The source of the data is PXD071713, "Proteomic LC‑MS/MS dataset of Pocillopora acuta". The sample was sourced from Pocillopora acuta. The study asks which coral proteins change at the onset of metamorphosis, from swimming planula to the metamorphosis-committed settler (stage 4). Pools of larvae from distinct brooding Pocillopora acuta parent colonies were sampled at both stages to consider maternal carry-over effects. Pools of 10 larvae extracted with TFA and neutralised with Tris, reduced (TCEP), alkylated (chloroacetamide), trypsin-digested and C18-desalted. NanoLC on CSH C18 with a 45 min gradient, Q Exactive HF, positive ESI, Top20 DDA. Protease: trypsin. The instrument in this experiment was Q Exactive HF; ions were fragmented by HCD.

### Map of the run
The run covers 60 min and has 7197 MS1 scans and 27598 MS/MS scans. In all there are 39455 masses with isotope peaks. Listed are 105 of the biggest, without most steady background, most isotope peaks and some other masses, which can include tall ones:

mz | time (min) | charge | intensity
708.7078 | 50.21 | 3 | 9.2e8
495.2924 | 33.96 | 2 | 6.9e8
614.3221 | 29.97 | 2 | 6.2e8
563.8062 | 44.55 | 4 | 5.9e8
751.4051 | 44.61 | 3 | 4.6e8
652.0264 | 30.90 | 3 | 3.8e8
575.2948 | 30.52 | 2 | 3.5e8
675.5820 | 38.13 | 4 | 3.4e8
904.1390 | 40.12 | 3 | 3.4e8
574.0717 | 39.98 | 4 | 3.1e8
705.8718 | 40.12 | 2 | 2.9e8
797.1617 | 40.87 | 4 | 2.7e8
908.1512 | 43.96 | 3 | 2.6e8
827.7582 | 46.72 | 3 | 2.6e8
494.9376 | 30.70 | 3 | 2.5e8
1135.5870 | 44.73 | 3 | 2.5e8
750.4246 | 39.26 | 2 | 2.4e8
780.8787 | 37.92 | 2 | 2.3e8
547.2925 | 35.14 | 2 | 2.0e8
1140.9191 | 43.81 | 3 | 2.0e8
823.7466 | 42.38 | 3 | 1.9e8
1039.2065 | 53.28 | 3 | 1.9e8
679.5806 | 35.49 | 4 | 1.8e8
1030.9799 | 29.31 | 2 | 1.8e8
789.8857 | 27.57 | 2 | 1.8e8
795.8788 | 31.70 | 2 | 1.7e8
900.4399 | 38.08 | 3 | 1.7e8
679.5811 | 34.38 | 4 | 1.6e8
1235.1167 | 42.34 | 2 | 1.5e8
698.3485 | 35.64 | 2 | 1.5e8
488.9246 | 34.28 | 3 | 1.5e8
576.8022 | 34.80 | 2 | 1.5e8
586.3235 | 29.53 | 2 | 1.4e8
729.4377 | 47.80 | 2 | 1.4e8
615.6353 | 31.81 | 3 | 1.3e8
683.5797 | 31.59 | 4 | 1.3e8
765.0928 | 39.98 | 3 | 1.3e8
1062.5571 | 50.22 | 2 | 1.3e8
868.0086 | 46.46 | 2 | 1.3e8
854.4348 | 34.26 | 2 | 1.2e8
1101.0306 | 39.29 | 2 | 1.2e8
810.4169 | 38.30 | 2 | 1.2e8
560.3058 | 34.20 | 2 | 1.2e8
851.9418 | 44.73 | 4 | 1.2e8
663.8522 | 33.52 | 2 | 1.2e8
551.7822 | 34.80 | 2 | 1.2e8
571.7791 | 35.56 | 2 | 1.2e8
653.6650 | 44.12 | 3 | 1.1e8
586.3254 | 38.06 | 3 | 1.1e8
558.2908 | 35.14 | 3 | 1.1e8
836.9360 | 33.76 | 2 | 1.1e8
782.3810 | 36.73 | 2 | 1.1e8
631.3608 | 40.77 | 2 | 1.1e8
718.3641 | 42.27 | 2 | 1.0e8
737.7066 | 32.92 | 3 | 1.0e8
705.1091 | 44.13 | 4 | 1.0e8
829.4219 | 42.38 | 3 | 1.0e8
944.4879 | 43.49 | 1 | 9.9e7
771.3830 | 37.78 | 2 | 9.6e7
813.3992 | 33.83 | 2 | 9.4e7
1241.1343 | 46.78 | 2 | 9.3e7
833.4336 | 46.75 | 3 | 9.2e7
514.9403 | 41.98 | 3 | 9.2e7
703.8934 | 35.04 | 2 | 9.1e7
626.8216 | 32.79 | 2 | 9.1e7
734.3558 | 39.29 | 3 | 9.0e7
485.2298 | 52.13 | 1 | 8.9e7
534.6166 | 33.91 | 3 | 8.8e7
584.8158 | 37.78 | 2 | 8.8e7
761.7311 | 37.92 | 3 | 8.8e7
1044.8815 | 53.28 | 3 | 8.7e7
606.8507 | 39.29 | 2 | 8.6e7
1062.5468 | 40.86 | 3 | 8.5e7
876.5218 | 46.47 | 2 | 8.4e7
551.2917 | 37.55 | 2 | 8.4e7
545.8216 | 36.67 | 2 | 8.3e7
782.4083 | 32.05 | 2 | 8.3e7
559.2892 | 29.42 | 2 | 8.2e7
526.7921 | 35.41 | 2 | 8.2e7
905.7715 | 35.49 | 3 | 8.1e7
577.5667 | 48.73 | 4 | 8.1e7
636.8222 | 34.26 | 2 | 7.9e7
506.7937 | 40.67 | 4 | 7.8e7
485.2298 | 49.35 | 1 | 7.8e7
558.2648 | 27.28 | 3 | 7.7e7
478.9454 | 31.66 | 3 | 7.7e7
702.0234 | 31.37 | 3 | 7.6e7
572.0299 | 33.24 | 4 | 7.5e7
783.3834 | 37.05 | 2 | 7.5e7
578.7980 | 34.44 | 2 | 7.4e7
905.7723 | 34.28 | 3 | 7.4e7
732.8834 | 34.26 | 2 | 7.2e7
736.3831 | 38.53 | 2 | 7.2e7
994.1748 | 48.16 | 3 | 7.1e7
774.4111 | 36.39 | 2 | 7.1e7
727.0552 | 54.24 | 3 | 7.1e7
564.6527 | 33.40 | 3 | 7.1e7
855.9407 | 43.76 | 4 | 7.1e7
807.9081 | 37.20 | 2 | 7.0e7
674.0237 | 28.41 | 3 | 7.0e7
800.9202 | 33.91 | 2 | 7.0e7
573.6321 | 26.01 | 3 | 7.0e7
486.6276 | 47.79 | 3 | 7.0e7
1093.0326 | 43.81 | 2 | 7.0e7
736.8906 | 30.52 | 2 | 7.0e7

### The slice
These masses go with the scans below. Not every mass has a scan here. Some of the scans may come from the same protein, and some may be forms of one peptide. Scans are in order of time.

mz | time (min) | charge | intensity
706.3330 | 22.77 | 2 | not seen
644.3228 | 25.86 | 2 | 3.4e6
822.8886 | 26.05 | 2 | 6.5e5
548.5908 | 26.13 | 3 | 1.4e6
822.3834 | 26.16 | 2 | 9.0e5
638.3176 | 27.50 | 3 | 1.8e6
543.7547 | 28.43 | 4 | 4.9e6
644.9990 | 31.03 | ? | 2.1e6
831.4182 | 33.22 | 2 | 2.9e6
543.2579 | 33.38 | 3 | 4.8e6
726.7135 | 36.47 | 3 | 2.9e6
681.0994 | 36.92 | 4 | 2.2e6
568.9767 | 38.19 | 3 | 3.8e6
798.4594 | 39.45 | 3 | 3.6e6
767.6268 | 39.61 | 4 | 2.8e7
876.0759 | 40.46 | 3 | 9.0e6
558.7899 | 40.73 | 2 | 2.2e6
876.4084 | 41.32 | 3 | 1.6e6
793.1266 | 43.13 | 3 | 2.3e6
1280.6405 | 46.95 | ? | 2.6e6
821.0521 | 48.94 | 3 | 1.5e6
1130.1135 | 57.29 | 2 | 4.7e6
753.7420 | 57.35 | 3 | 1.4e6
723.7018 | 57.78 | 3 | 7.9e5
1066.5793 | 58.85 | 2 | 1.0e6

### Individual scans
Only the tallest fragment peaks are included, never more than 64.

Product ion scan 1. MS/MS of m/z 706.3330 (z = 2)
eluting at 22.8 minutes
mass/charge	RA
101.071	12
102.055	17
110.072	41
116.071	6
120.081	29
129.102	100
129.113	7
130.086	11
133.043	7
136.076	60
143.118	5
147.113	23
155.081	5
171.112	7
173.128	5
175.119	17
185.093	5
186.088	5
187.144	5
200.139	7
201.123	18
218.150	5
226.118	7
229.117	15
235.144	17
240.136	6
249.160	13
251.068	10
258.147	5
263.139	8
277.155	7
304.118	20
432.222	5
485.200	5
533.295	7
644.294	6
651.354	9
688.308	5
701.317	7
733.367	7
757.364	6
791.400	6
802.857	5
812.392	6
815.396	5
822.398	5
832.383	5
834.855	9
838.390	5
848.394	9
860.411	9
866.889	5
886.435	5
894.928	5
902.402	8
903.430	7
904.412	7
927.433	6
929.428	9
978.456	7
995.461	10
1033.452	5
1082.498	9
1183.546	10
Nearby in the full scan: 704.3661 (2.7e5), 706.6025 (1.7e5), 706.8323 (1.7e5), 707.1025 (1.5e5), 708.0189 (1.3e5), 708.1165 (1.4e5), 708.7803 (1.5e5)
Annotation: Imm-E = 102.055; Imm-F = 120.081; y1-H2O = 129.102; y1-NH3 = 130.086; y1 = 147.113; a2 = 201.123; b2 = 229.117; y5 = 533.295; y7 = 733.367; y8 = 848.394; y9-NH3 = 978.456; y9 = 995.461; y10 = 1082.498; y11 = 1183.546
Proposed peptide: VETSFDAEGEVTK (0.99)

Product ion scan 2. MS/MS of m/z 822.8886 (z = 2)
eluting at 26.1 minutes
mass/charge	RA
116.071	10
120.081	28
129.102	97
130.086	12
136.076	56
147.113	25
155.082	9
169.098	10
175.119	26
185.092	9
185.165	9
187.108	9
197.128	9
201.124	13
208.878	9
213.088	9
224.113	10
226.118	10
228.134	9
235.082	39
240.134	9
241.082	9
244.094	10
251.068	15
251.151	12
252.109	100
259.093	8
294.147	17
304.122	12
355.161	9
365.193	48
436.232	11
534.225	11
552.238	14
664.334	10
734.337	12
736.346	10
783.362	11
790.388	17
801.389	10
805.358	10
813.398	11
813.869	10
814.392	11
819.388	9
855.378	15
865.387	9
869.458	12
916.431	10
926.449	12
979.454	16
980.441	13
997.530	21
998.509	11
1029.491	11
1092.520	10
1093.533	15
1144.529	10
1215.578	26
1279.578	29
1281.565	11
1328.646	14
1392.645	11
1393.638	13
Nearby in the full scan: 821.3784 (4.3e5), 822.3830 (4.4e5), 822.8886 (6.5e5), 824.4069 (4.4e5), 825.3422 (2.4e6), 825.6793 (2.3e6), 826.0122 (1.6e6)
Annotation: y1-H2O = 129.102; y1-NH3 = 130.086; y1 = 147.113; a2 = 224.113; b2-NH3 = 235.082; b2 = 252.109; y2 = 294.147; b3 = 365.193; b4 = 436.232; b5-NH3 = 534.225; y4 = 552.238; b6 = 664.334; y6 = 736.346; precursor-CH4SO^2 = 790.388; precursor-NH3^2 = 813.869; y7 = 865.387; b9 = 979.454; y8 = 980.441; b10 = 1092.520; b10 isotope = 1093.533; y10-CH4SO = 1144.529; y11-CH4SO = 1215.578; y11 = 1279.578; y12 = 1392.645; y12 isotope = 1393.638
Proposed peptide: NHIADIDEAIEEM[Oxidation]K via the M+1 peak (0.99)

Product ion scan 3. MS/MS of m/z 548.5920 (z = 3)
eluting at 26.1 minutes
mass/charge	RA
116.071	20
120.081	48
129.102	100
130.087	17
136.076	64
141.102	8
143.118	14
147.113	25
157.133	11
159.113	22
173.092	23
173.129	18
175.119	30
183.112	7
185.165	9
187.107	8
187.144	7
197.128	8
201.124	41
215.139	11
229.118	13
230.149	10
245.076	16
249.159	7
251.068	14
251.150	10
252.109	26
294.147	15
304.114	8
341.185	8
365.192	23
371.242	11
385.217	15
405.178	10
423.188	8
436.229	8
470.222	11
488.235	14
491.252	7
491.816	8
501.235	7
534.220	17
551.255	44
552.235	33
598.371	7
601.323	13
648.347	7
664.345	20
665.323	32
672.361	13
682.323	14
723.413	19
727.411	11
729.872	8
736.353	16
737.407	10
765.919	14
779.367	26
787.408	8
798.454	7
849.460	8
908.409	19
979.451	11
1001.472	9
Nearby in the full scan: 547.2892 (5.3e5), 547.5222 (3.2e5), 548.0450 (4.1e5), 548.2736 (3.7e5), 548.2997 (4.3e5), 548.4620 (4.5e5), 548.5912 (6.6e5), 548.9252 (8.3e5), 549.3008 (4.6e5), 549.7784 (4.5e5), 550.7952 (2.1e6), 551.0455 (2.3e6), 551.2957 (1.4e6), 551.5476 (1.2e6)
Annotation: y1-H2O = 129.102; y1-NH3 = 130.087; y1 = 147.113; y2-CH4SO = 230.149; b2 = 252.109; y2 = 294.147; b3 = 365.192; y3-H2O = 405.178; y3 = 423.188; b4 = 436.229; y4-CH4SO = 488.235; y4-H2O = 534.220; b5 = 551.255; y4 = 552.235; b6 = 664.345; y5 = 665.323; y6 = 736.353; b7 = 779.367; b8 = 908.409; b9 = 979.451
Proposed peptide: NHIADIDEAIEEM[Oxidation]K (0.99)

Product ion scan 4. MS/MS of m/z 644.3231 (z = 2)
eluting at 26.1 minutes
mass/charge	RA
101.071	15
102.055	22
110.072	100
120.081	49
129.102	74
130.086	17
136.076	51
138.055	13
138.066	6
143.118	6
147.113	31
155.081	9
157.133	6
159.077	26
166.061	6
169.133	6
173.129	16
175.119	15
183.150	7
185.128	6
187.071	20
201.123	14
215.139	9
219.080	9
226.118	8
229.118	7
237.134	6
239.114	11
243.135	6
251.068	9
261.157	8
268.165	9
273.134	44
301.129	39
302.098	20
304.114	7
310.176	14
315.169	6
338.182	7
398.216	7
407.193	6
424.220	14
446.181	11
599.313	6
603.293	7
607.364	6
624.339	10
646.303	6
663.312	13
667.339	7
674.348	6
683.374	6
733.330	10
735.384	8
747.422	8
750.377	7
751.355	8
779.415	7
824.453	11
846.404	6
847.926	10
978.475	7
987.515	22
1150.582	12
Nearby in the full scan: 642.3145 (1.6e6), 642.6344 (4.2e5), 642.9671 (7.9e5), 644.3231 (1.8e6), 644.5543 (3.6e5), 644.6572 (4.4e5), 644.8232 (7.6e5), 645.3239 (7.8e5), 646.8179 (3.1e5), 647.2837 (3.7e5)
Annotation: Imm-H = 110.072; y1-H2O = 129.102; y1-NH3 = 130.086; Imm-Y = 136.076; y1 = 147.113; SI-CO internal = 173.129; SI internal = 201.123; a2 = 273.134; b2 = 301.129; y2 = 310.176; SIN internal = 315.169; y3-NH3 = 407.193; y3 = 424.220; b3-H2O = 446.181; y5 = 624.339; b5-H2O = 646.303; b6-H2O = 733.330; b6 = 751.355; y7 = 824.453; b7-H2O = 846.404; b8 = 978.475; y8 = 987.515; y9 = 1150.582
Proposed peptide: HYYSISINYK (0.99)

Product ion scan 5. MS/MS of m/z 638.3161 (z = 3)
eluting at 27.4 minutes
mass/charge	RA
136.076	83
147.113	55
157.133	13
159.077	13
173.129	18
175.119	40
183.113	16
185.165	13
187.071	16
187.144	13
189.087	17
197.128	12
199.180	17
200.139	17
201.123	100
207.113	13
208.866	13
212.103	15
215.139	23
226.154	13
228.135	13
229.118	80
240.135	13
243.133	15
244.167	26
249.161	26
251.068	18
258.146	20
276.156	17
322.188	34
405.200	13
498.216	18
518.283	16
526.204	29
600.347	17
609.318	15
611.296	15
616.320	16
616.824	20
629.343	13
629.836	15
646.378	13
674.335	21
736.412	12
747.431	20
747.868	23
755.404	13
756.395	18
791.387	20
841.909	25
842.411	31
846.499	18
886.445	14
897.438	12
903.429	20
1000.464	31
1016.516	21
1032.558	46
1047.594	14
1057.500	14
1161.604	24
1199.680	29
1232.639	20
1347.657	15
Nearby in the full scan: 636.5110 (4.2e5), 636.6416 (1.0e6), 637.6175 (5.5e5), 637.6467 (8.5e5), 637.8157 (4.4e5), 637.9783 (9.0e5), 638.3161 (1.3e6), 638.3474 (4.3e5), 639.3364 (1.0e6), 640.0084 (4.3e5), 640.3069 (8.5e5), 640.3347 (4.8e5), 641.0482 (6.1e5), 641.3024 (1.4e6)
Annotation: y1 = 147.113; DA-CO internal = 159.077; DA internal = 187.071; TS internal = 189.087; a2 = 201.123; IE-CO internal = 215.139; b2 = 229.118; IE internal = 243.133; y2-H2O = 258.146; y2 = 276.156; y3 = 405.200; y4 = 518.283; y11^2 = 616.824; y5 = 646.378; y12^2 = 674.335; y6 = 747.431; y13^2 = 747.868; y14^2 = 791.387; y15^2 = 841.909; y15^2 isotope = 842.411; y7 = 846.499; y9 = 1032.558; y10 = 1161.604; y11 = 1232.639; y12 = 1347.657
Proposed peptide: VETSFDAEGEVTKIEEK via the M+2 peak (0.99)

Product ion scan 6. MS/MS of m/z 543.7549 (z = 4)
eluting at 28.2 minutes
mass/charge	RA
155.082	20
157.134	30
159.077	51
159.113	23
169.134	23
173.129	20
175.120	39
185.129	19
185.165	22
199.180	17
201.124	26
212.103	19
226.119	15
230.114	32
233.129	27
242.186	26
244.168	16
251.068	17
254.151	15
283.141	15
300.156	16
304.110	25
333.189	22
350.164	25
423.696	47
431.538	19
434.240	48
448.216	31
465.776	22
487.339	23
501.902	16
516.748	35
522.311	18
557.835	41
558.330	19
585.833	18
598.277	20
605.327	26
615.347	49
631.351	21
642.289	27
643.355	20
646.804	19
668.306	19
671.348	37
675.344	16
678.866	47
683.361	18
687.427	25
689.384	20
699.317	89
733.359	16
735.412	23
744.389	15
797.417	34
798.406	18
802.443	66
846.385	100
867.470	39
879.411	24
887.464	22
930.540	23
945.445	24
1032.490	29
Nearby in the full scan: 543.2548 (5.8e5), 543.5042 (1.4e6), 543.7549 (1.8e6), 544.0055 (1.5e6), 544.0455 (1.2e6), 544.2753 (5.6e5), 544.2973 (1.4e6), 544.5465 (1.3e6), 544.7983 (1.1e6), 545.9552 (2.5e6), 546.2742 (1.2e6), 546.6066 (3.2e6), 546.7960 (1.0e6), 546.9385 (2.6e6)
Annotation: y1 = 175.120; GPG internal = 212.103; b3-H2O = 283.141; y3 = 333.189; y7^2 = 350.164; y8^2 = 423.696; y12^3 = 431.538; b4 = 448.216; y15^3 = 501.902; y10^2 = 516.748; y11^2 = 598.277; y6 = 642.289; y12^2 = 646.804; b6 = 668.306; y7 = 699.317; y8 = 846.385; b9 = 879.411; y9 = 945.445; y10 = 1032.490
Proposed peptide: GKDFYGPGGPYSVFGGHDASR via the M+1 peak (0.99)

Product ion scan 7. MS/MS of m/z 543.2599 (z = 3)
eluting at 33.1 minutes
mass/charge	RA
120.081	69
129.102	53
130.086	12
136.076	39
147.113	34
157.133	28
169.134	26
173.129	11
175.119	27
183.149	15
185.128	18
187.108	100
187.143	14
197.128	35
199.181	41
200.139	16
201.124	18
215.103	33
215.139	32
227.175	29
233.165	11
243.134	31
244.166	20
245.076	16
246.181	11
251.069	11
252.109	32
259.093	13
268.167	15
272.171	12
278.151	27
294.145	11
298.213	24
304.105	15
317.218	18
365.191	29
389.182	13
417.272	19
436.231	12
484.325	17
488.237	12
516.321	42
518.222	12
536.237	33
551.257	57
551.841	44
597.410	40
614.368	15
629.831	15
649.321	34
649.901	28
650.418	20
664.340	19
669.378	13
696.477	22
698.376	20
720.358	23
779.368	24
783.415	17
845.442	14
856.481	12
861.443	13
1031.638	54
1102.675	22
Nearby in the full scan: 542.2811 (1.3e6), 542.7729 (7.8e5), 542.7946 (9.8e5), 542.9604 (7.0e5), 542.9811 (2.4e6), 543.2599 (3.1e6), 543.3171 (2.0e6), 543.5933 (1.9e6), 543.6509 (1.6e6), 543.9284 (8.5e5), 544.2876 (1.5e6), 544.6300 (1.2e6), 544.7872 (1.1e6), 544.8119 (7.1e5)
Compared with scan 3, this peptide measures about 16.00 Da lighter. Shared peaks include scan 3's b2, b3, b4, b5, b6, b7 and y1. Moved by the same mass: that scan's y2 to 278.151, y4 to 536.237, y5 to 649.321, y6 to 720.358.
Annotation: y1-H2O = 129.102; y1-NH3 = 130.086; y1 = 147.113; b2 = 252.109; y2 = 278.151; b3 = 365.191; y3-H2O = 389.182; b4 = 436.231; y4-H2O = 518.222; y4 = 536.237; b5 = 551.257; y5 = 649.321; b6 = 664.340; y6 = 720.358; b7 = 779.368
Proposed peptide: NHIADIDEAIEEMK (0.99)

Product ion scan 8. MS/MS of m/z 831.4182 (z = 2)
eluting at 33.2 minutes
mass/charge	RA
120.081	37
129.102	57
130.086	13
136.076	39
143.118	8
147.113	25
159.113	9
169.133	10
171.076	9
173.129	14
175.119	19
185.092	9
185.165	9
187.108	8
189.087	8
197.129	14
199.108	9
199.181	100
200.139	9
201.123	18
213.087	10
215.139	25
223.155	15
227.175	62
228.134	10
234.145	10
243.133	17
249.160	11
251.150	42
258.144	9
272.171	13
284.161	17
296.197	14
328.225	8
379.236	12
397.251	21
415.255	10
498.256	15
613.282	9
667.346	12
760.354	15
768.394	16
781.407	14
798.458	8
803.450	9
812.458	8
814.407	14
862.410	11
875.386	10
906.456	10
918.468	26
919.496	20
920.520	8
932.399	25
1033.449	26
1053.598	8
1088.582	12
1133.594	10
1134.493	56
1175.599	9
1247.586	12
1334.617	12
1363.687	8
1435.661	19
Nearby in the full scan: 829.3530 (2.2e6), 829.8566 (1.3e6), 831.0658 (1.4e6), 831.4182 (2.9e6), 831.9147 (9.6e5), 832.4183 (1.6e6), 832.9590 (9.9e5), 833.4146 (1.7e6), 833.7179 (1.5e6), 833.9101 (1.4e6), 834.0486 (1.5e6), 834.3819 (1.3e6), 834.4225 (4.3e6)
Annotation: Imm-F = 120.081; y1-H2O = 129.102; y1-NH3 = 130.086; Imm-Y = 136.076; y1 = 147.113; TS-H2O internal = 171.076; SI-CO internal = 173.129; TS internal = 189.087; IT-H2O internal = 197.129; a2 = 199.181; SI internal = 201.123; IT internal = 215.139; b2 = 227.175; y2 = 234.145; b3 = 328.225; b4-H2O = 397.251; b4 = 415.255; y4 = 498.256; y5 = 613.282; y6 = 760.354; y7 = 875.386; y8 = 932.399; y9 = 1033.449; y10 = 1134.493; y11 = 1247.586; y12 = 1334.617; y13 = 1435.661
Proposed peptide: LITSITTGDFDTYSK (0.99)

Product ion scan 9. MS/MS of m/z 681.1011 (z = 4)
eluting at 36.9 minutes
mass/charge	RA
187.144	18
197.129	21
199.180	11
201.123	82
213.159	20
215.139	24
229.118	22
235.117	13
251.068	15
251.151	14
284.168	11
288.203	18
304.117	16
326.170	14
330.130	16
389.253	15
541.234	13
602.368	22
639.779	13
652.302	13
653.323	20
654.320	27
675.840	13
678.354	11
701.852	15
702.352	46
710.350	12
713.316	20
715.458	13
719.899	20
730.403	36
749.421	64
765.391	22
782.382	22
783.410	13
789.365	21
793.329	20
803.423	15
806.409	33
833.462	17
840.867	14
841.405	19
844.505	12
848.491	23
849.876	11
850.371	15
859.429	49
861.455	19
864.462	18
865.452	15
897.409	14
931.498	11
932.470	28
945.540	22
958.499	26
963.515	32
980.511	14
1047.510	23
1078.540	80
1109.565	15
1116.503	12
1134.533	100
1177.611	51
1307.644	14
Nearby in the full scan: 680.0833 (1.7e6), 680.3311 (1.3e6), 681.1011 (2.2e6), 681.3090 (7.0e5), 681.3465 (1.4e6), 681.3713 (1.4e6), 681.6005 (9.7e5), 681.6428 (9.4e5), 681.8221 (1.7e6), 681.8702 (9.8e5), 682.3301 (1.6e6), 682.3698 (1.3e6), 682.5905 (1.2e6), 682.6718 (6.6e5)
Annotation: b2 = 213.159; y2 = 284.168; y15^2 = 806.409; b8 = 833.462; y7 = 859.429; y8 = 958.499; b9 = 980.511; b10 = 1109.565
Proposed peptide: LVDPHVTAFEPASNGNLVEGLEFHK via the M+1 peak (0.90)

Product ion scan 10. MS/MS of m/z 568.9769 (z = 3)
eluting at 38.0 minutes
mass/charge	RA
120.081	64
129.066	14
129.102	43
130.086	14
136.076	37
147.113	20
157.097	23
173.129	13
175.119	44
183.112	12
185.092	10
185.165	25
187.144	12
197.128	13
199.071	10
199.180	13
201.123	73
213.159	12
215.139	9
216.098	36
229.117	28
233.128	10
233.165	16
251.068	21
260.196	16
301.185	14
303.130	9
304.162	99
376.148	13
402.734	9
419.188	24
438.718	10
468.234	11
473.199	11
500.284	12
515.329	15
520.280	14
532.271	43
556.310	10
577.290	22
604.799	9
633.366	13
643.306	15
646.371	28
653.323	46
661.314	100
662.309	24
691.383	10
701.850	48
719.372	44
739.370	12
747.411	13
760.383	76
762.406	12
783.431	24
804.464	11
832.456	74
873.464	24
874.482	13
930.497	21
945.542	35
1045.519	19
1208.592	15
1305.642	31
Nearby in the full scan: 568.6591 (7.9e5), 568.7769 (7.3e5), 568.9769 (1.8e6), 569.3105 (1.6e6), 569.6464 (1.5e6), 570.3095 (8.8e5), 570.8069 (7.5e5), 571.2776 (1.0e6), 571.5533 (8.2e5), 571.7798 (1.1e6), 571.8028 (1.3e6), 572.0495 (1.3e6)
Annotation: Imm-Y = 136.076; y1 = 175.119; y2 = 304.162; y3 = 419.188; LKDY internal = 520.280; y4 = 532.271; b6 = 556.310; y5-H2O = 643.306; y5 = 661.314; b7 = 719.372; y6 = 760.383; a8 = 804.464; b8 = 832.456; y7 = 873.464; b9 = 945.542
Proposed peptide: AAGLKDYLLVELDER (0.99)

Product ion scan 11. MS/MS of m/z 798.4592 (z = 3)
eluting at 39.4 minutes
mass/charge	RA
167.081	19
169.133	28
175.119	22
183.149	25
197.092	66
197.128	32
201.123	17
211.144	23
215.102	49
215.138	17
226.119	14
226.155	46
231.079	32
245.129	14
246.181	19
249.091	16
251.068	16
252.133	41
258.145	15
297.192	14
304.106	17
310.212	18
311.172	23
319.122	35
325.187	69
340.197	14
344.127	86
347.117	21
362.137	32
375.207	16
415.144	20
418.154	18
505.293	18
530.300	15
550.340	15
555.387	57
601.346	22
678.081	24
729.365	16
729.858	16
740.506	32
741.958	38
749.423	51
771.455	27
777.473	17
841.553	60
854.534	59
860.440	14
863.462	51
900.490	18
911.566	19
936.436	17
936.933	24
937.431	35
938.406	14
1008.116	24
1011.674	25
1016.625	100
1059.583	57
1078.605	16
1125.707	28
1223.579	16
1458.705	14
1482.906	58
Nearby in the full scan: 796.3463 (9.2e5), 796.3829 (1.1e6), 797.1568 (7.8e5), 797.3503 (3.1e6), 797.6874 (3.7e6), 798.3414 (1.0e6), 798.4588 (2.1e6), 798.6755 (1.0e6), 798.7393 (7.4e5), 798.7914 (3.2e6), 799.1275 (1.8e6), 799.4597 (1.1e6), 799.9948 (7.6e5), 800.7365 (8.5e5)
Annotation: b2-H2O = 197.092; b2 = 215.102; y2 = 246.181; PVI internal = 310.212; PLN internal = 325.187; NPK internal = 340.197; b3-H2O = 344.127; b3 = 362.137; FLN internal = 375.207; PLNPK internal = 550.340; y5 = 555.387; y19^3 = 678.081; y7 = 740.506; y14^2 = 741.958; y8 = 841.553; y16^2 = 854.534; y17^2 = 911.566; y19-NH3^2 = 1008.116; y10 = 1011.674; y19^2 = 1016.625; y11 = 1125.707; y14 = 1482.906
Proposed peptide: [Acetyl]-ATM[Oxidation]PLNPKPFLNGLTGKPVIVK (0.99)

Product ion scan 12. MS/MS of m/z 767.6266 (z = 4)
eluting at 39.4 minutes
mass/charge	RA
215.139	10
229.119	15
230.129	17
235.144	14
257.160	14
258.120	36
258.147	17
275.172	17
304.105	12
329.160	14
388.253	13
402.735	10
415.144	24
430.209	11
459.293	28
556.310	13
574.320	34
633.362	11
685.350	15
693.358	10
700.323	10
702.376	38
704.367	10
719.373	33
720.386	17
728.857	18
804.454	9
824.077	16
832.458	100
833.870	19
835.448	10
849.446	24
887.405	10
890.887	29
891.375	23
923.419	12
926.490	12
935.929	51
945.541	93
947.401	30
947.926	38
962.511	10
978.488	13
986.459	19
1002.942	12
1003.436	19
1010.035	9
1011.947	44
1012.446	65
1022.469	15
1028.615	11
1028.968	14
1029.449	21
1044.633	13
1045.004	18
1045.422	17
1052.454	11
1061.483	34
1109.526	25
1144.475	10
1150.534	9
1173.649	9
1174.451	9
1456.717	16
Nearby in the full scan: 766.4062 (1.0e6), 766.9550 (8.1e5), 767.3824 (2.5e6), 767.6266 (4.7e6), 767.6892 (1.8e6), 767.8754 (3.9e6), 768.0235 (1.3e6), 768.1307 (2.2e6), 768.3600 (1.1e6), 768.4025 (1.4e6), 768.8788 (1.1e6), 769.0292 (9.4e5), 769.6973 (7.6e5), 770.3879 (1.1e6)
Annotation: VE internal = 229.119; y2-H2O = 257.160; y2-NH3 = 258.147; y2 = 275.172; y3 = 388.253; y4 = 459.293; b6 = 556.310; y5 = 574.320; y6-NH3 = 685.350; y6 = 702.376; b7 = 719.373; b8 = 832.458; b15-NH3^2 = 835.448; y7 = 849.446; y15^2 = 890.887; b9 = 945.541; y8 = 978.488; y17-H2O^2 = 1002.942; y17-NH3^2 = 1003.436; y17^2 = 1011.947; y17^2 isotope = 1012.446; b19^2 = 1045.004; y18^2 = 1061.483; b20^2 = 1109.526; y10 = 1150.534; b11 = 1173.649
Proposed peptide: AAGLKDYLLVELDERDDGDEFQDALQK via the M+1 peak (0.90)

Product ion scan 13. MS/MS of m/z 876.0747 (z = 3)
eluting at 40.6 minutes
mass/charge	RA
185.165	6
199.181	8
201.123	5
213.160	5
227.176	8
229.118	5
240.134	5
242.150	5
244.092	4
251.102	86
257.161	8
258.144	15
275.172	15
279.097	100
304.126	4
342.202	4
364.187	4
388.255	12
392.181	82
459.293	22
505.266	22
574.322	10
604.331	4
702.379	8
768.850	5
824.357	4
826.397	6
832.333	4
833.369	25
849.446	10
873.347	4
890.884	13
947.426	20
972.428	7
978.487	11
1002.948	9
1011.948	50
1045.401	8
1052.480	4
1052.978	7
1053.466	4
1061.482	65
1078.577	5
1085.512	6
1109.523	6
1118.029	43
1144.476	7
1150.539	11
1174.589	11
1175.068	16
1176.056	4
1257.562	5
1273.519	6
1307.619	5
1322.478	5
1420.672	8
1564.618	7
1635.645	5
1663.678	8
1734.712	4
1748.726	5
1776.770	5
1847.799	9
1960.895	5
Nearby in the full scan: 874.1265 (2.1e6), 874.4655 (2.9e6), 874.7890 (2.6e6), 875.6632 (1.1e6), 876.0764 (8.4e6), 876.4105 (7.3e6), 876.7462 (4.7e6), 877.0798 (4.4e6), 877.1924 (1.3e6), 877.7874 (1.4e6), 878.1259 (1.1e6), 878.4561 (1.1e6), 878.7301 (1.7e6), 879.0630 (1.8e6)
Annotation: LV-CO internal = 185.165; LL-CO internal = 199.181; VE-CO internal = 201.123; LV internal = 213.160; LL internal = 227.176; VE internal = 229.118; LQ internal = 242.150; QD internal = 244.092; a2 = 251.102; y2-H2O = 257.161; y2-NH3 = 258.144; y2 = 275.172; b2 = 279.097; LVE internal = 342.202; a3 = 364.187; y3 = 388.255; b3 = 392.181; y4 = 459.293; b4 = 505.266; y5 = 574.322; b5 = 604.331; y6 = 702.379; y13^2 = 768.850; y14^2 = 833.369; y7 = 849.446; y15^2 = 890.884; y16^2 = 947.426; y8 = 978.487; y17-H2O^2 = 1002.948; y17^2 = 1011.948; y18-H2O^2 = 1052.480; y18-NH3^2 = 1052.978; y18^2 = 1061.482; y19^2 = 1118.029; y10 = 1150.539
Proposed peptide: DYLLVELDERDDGDEFQDALQK (0.99)

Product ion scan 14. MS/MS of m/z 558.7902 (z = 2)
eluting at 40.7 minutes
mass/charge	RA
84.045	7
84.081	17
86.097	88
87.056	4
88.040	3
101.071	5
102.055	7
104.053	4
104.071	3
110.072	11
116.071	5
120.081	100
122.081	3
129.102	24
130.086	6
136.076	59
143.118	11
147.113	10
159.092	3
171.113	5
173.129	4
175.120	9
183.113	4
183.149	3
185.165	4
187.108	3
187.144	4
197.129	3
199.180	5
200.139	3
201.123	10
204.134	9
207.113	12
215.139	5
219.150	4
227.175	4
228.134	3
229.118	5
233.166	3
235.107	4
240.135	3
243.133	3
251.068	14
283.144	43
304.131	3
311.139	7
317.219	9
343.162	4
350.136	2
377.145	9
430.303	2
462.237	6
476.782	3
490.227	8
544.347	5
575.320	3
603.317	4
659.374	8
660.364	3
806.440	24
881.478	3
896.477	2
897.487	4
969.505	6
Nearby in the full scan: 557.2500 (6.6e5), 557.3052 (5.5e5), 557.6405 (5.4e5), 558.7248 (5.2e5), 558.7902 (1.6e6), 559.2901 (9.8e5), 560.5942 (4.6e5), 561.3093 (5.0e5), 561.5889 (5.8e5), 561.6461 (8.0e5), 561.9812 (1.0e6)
Annotation: Imm-K-NH3 = 84.081; Imm-L/I = 86.097; Imm-N = 87.056; Imm-D = 88.040; Imm-F = 120.081; y1-H2O = 129.102; y1-NH3 = 130.086; Imm-Y = 136.076; LG-CO internal = 143.118; y1 = 147.113; LG internal = 171.113; y2-NH3 = 187.108; LL-CO internal = 199.180; NL-CO internal = 200.139; y2 = 204.134; LL internal = 227.175; NL internal = 228.134; a2 = 283.144; b2 = 311.139; y3 = 317.219; DNL internal = 343.162; FDN internal = 377.145; y4 = 430.303; FDNL internal = 490.227; y5 = 544.347; y6 = 659.374; y7 = 806.440; y8 = 969.505
Proposed peptide: FYFDNLLGK (0.99)

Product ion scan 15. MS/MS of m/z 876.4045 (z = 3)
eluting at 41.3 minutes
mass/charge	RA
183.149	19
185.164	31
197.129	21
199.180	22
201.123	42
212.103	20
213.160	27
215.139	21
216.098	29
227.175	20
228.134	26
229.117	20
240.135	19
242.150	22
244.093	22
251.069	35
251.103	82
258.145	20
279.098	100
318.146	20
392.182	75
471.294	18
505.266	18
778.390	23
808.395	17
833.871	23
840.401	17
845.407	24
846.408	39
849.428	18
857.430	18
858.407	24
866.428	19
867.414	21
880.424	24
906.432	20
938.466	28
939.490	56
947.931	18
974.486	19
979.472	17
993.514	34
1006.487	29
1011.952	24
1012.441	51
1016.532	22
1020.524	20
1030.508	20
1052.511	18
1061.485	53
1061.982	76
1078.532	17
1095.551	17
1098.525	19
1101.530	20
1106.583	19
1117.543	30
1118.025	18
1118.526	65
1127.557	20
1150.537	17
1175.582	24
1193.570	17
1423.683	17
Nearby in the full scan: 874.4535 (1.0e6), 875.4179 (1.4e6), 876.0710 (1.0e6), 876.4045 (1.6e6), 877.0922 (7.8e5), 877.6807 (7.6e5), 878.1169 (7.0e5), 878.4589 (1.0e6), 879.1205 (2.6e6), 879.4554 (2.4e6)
Annotation: a2 = 251.103; y2-H2O = 258.145; b2 = 279.098; b3 = 392.182; b4 = 505.266; y14^2 = 833.871; y16^2 = 947.931; y8 = 979.472; y17^2 = 1012.441; y18^2 = 1061.982; y19^2 = 1118.526
Proposed peptide: DYLLVELDERDDGDEFQDALQ[Deamidated]K (0.25); DYLLVELDERDDGDEFQ[Deamidated]DALQK (0.15)

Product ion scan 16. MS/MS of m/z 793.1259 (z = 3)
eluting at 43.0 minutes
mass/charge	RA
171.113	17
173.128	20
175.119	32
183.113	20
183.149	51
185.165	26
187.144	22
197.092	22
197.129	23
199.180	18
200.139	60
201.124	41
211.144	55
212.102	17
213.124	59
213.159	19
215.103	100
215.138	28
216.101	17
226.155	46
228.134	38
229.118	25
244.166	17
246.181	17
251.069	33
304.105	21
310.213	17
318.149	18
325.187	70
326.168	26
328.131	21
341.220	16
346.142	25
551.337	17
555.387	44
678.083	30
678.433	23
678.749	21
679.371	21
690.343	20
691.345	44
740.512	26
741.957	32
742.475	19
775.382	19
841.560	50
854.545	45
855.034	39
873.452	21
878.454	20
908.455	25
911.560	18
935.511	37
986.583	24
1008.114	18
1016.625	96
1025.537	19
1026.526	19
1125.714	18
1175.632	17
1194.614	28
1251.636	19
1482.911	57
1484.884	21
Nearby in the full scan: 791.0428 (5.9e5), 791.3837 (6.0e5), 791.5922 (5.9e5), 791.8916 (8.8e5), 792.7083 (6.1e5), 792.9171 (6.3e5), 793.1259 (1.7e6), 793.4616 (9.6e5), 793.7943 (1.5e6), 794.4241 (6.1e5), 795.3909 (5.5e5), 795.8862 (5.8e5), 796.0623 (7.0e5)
Compared with scan 11, this peptide measures about 16.00 Da lighter. Shared peaks include that scan's y8, y11, y14, y14^2, y16^2, y17^2, y19^2 and y19^3. Moved by the same mass: that scan's b3 to 346.142.
Annotation: b2-H2O = 197.092; b2 = 215.103; y2 = 246.181; PVI internal = 310.213; a3 = 318.149; PLN internal = 325.187; b3-H2O = 328.131; b3 = 346.142; y5 = 555.387; y19^3 = 678.083; y7 = 740.512; y14^2 = 741.957; y8 = 841.560; y16^2 = 854.545; b8-NH3 = 878.454; y17^2 = 911.560; y19-NH3^2 = 1008.114; y19^2 = 1016.625; y11 = 1125.714; y14 = 1482.911
Proposed peptide: [Acetyl]-ATMPLNPKPFLNGLTGKPVIVK (0.90)

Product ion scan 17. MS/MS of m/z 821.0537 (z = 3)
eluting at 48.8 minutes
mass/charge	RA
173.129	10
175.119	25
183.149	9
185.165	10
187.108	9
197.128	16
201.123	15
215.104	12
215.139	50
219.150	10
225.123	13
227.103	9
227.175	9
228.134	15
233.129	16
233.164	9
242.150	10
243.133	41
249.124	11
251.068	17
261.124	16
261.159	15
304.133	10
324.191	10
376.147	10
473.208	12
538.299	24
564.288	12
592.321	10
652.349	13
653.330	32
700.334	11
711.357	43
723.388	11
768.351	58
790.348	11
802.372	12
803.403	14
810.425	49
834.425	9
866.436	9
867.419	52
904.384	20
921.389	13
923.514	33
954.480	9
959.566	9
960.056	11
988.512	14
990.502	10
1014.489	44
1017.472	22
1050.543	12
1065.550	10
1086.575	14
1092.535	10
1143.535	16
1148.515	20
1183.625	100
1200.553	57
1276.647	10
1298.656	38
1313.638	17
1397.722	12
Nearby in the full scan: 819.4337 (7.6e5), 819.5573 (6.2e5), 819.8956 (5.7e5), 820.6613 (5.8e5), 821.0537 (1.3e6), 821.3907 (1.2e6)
Annotation: y1 = 175.119; b3 = 228.134; VM[Oxidation]G internal = 304.133; VPM[Oxidation]E internal = 473.208; y4 = 538.299; y5 = 653.330; b7 = 700.334; y6 = 768.351; y7 = 867.419; b9 = 904.384; y8 = 1014.489; b10 = 1017.472; y9 = 1143.535; b11 = 1148.515; y10 = 1200.553; y11 = 1313.638
Proposed peptide: AGVPM[Oxidation]EVM[Oxidation]GLMLGEFVDDYTVR (0.98)

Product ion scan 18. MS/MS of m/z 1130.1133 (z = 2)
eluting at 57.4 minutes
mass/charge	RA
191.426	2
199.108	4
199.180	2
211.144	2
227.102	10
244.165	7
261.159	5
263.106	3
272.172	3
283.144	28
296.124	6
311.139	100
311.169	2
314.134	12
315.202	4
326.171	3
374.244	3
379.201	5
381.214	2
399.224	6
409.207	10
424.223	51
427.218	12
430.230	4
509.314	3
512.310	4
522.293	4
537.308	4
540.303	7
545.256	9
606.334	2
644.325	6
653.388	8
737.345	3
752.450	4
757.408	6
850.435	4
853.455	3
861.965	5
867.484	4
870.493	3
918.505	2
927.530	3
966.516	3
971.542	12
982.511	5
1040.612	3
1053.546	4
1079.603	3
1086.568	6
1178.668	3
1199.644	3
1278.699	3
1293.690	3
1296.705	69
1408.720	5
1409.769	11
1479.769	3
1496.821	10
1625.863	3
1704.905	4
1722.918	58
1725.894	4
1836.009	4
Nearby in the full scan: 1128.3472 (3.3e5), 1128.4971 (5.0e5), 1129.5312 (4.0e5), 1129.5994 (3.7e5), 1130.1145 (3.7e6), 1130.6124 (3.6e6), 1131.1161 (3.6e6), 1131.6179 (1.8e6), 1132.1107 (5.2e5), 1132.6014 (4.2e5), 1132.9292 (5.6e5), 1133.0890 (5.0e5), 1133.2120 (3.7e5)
Annotation: PE-CO internal = 199.108; LP internal = 211.144; PE internal = 227.102; y2 = 244.165; FI internal = 261.159; a2 = 283.144; PES-H2O internal = 296.124; b2 = 311.139; PES internal = 314.134; y3 = 315.202; PLD internal = 326.171; FIL internal = 374.244; b3 = 424.223; LPES internal = 427.218; y4 = 430.230; a4 = 509.314; b4 = 537.308; PLDTL internal = 540.303; y5 = 545.256; y6 = 644.325; PLDTLL internal = 653.388; y7 = 757.408; b7 = 850.435; y16^2 = 861.965; y8 = 870.493; y17^2 = 918.505; y9 = 971.542; y10 = 1086.568; y11 = 1199.644; y12-H2O = 1278.699; y12 = 1296.705; y14 = 1496.821; y15 = 1625.863; y16-H2O = 1704.905; y16 = 1722.918; y17 = 1836.009
Proposed peptide: YFILPESLPLDTLLVDDAPK (0.99)

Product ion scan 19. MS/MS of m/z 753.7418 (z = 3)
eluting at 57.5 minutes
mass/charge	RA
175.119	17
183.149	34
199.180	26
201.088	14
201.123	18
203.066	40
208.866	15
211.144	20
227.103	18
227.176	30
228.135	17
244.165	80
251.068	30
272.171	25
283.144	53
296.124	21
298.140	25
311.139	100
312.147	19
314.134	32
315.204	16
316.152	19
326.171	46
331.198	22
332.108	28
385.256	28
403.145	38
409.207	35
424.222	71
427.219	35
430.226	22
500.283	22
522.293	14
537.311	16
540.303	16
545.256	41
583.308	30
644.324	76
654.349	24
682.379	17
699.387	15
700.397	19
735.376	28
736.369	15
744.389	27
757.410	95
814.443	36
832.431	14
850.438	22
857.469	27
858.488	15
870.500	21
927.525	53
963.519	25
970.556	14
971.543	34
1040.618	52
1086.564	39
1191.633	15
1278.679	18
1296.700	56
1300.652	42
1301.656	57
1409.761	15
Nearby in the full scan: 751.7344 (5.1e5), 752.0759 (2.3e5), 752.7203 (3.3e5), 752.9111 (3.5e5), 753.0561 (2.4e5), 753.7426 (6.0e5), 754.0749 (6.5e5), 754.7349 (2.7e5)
Same neutral mass as scan 18, in a different charge state and at about the same time. Recurring here: scan 18's y4, y5, y6, y7, y8, y9, y10 and y12.
Annotation: LP-CO internal = 183.149; IL-CO internal = 199.180; SL internal = 201.123; LP internal = 211.144; PE internal = 227.103; IL internal = 227.176; y2 = 244.165; a2 = 283.144; PES-H2O internal = 296.124; b2 = 311.139; PES internal = 314.134; y3 = 315.204; PLD internal = 326.171; b3 = 424.222; LPES internal = 427.219; y4 = 430.226; b4 = 537.311; PLDTL internal = 540.303; y5 = 545.256; y6 = 644.324; y19^3 = 699.387; y7 = 757.410; b7-H2O = 832.431; b7 = 850.438; y8 = 870.500; b8 = 963.519; y9 = 971.543; y10 = 1086.564; y12-H2O = 1278.679; y12 = 1296.700
Proposed peptide: YFILPESLPLDTLLVDDAPK (0.99)

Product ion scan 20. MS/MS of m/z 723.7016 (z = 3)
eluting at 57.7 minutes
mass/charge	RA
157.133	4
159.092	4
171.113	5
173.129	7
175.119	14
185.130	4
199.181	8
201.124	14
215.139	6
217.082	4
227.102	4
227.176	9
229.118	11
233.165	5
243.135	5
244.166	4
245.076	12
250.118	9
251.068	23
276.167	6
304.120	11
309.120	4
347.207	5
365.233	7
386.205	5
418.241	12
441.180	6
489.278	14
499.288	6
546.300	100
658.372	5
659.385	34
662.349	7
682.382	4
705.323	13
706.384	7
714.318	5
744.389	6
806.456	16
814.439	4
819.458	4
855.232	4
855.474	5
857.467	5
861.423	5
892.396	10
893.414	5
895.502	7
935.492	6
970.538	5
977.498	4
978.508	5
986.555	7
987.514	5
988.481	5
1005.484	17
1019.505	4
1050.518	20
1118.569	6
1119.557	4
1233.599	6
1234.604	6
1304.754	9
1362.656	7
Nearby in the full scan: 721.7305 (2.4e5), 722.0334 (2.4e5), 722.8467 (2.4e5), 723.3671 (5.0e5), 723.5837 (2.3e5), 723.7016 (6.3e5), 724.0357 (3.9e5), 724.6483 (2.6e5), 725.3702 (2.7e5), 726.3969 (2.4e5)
Annotation: IG internal = 171.113; a2 = 173.129; y1 = 175.119; LI-CO internal = 199.181; b2 = 201.124; DE-CO internal = 217.082; LI internal = 227.176; DL internal = 229.118; DE internal = 245.076; y3 = 347.207; b4 = 386.205; y4 = 418.241; y5 = 489.278; b5 = 499.288; y6 = 546.300; y7 = 659.385; b6 = 662.349; y8 = 806.456; b8 = 892.396; y9 = 935.492; a9 = 977.498; a9 isotope = 978.508; b9-NH3 = 988.481; b9 = 1005.484; y10 = 1050.518; b10 = 1118.569; b11 = 1233.599; b11 isotope = 1234.604; b12 = 1362.656
Proposed peptide: VTGQLYDDLIDEFIGAATAR via the M+1 peak (0.99)

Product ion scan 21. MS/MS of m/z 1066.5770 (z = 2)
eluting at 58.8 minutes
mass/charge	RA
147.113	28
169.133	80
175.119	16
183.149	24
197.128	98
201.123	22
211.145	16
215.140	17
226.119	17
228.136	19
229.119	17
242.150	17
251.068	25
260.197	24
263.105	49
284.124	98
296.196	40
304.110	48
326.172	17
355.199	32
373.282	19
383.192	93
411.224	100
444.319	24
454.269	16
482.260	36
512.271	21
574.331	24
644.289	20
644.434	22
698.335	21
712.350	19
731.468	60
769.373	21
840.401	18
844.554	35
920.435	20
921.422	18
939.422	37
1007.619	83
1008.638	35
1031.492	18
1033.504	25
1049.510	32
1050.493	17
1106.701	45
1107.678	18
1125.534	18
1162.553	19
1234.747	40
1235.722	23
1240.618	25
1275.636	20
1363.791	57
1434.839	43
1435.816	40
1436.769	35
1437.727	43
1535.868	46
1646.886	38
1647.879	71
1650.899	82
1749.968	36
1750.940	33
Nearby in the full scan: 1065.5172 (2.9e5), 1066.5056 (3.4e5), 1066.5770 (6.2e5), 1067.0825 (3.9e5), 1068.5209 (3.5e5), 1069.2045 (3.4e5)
Annotation: y1 = 147.113; PV-CO internal = 169.133; PV internal = 197.128; IS internal = 201.123; QV internal = 228.136; y2 = 260.197; b3 = 284.124; PVV internal = 296.196; a4 = 355.199; y3 = 373.282; b4 = 383.192; PVVD internal = 411.224; y4 = 444.319; a5 = 454.269; b5 = 482.260; PVVDT internal = 512.271; y6 = 644.434; b7 = 698.335; y7 = 731.468; b8 = 769.373; y8 = 844.554; y9 = 1007.619; b11 = 1125.534; y11 = 1234.747; y12 = 1363.791; y13 = 1434.839; y14 = 1535.868; y15 = 1650.899; y16 = 1749.968
Proposed peptide: DAPVVDTAEQVYISSLALLK (0.99)

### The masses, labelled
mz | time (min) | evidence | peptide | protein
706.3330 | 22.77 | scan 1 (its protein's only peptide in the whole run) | VETSFDAEGEVTK | Endosomal/lysosomal potassium channel TMEM175 (A0AAU9X637) (rests on one peptide)
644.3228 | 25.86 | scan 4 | HYYSISINYK | 26S proteasome non-ATPase regulatory subunit 14 (A0A3M6TV94)
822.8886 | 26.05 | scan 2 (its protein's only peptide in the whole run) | NHIADIDEAIEEM[Oxidation]K via the M+1 peak | Transcriptional coactivator p15 (PC4) C-terminal domain-containing protein (A0A3M6T5T5) (rests on one peptide)
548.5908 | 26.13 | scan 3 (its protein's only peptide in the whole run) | NHIADIDEAIEEM[Oxidation]K | Transcriptional coactivator p15 (PC4) C-terminal domain-containing protein (A0A3M6T5T5) (rests on one peptide)
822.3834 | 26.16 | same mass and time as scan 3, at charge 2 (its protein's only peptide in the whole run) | NHIADIDEAIEEM[Oxidation]K | Transcriptional coactivator p15 (PC4) C-terminal domain-containing protein (A0A3M6T5T5) (rests on one peptide)
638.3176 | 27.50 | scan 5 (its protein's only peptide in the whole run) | VETSFDAEGEVTKIEEK via the M+2 peak | Endosomal/lysosomal potassium channel TMEM175 (A0AAU9X637) (rests on one peptide)
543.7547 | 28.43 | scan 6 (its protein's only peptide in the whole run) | GKDFYGPGGPYSVFGGHDASR via the M+1 peak | Cytochrome b5 heme-binding domain-containing protein (A0A3M6V3E2) (rests on one peptide)
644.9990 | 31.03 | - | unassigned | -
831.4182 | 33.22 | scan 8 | LITSITTGDFDTYSK | calcium/calmodulin-dependent protein kinase (A0A3M6V245)
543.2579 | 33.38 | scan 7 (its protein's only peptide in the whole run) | NHIADIDEAIEEMK | Transcriptional coactivator p15 (PC4) C-terminal domain-containing protein (A0A3M6T5T5) (rests on one peptide)
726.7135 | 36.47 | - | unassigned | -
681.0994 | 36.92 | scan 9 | LVDPHVTAFEPASNGNLVEGLEFHK via the M+1 peak | calcium/calmodulin-dependent protein kinase (A0A3M6V245)
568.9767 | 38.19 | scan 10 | AAGLKDYLLVELDER | Glutaredoxin-2, mitochondrial (A0A3M6UI22)
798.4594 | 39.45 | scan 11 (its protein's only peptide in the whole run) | [Acetyl]-ATM[Oxidation]PLNPKPFLNGLTGKPVIVK | Sm protein F (A0AAU9WC89) (rests on one peptide)
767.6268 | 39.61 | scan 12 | AAGLKDYLLVELDERDDGDEFQDALQK via the M+1 peak | Glutaredoxin-2, mitochondrial (A0A3M6UI22)
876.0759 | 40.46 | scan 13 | DYLLVELDERDDGDEFQDALQK | Glutaredoxin-2, mitochondrial (A0A3M6UI22)
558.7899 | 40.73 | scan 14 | FYFDNLLGK | calcium/calmodulin-dependent protein kinase (A0A3M6V245)
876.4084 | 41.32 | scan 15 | DYLLVELDERDDGDEFQDALQ[Deamidated]K (only a guess) | Glutaredoxin-2, mitochondrial (A0A3M6UI22), if the peptide is right
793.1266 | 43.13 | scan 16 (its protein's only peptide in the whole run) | [Acetyl]-ATMPLNPKPFLNGLTGKPVIVK | Sm protein F (A0AAU9WC89) (rests on one peptide)
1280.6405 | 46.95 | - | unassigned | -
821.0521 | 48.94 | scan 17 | AGVPM[Oxidation]EVM[Oxidation]GLMLGEFVDDYTVR | 26S proteasome non-ATPase regulatory subunit 14 (A0A3M6TV94)
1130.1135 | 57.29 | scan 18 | YFILPESLPLDTLLVDDAPK | Small nuclear ribonucleoprotein Sm D1 (A0A3M6UNH4)
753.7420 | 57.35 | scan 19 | YFILPESLPLDTLLVDDAPK | Small nuclear ribonucleoprotein Sm D1 (A0A3M6UNH4)
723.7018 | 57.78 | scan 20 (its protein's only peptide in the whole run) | VTGQLYDDLIDEFIGAATAR via the M+1 peak | Malic enzyme (A0A3M6V1K2) (rests on one peptide)
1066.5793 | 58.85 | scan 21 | DAPVVDTAEQVYISSLALLK | 26S proteasome non-ATPase regulatory subunit 14 (A0A3M6TV94)

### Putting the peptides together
- Scans 1 and 5: 2 peptides of Endosomal/lysosomal potassium channel TMEM175 (PMEA_00017837, A0AAU9X637, Pocillopora meandrina). These scans cover residues 623-639 of its 1110 residues.
- Scans 4, 17 and 21: 3 peptides of 26S proteasome non-ATPase regulatory subunit 14 (pdam_00021092, A0A3M6TV94, Pocillopora damicornis). These scans cover residues 22-41, 48-69 and 200-209 of its 310 residues.
- Scans 8, 9 and 14: 3 peptides of calcium/calmodulin-dependent protein kinase (pdam_00001059, A0A3M6V245, Pocillopora damicornis). These scans cover residues 433-481 of its 554 residues.
- Scans 10, 12 and 13: 3 peptides of Glutaredoxin-2, mitochondrial (pdam_00015247, A0A3M6UI22, Pocillopora damicornis). These scans cover residues 69-95 of its 137 residues. Scan 15 may belong here too.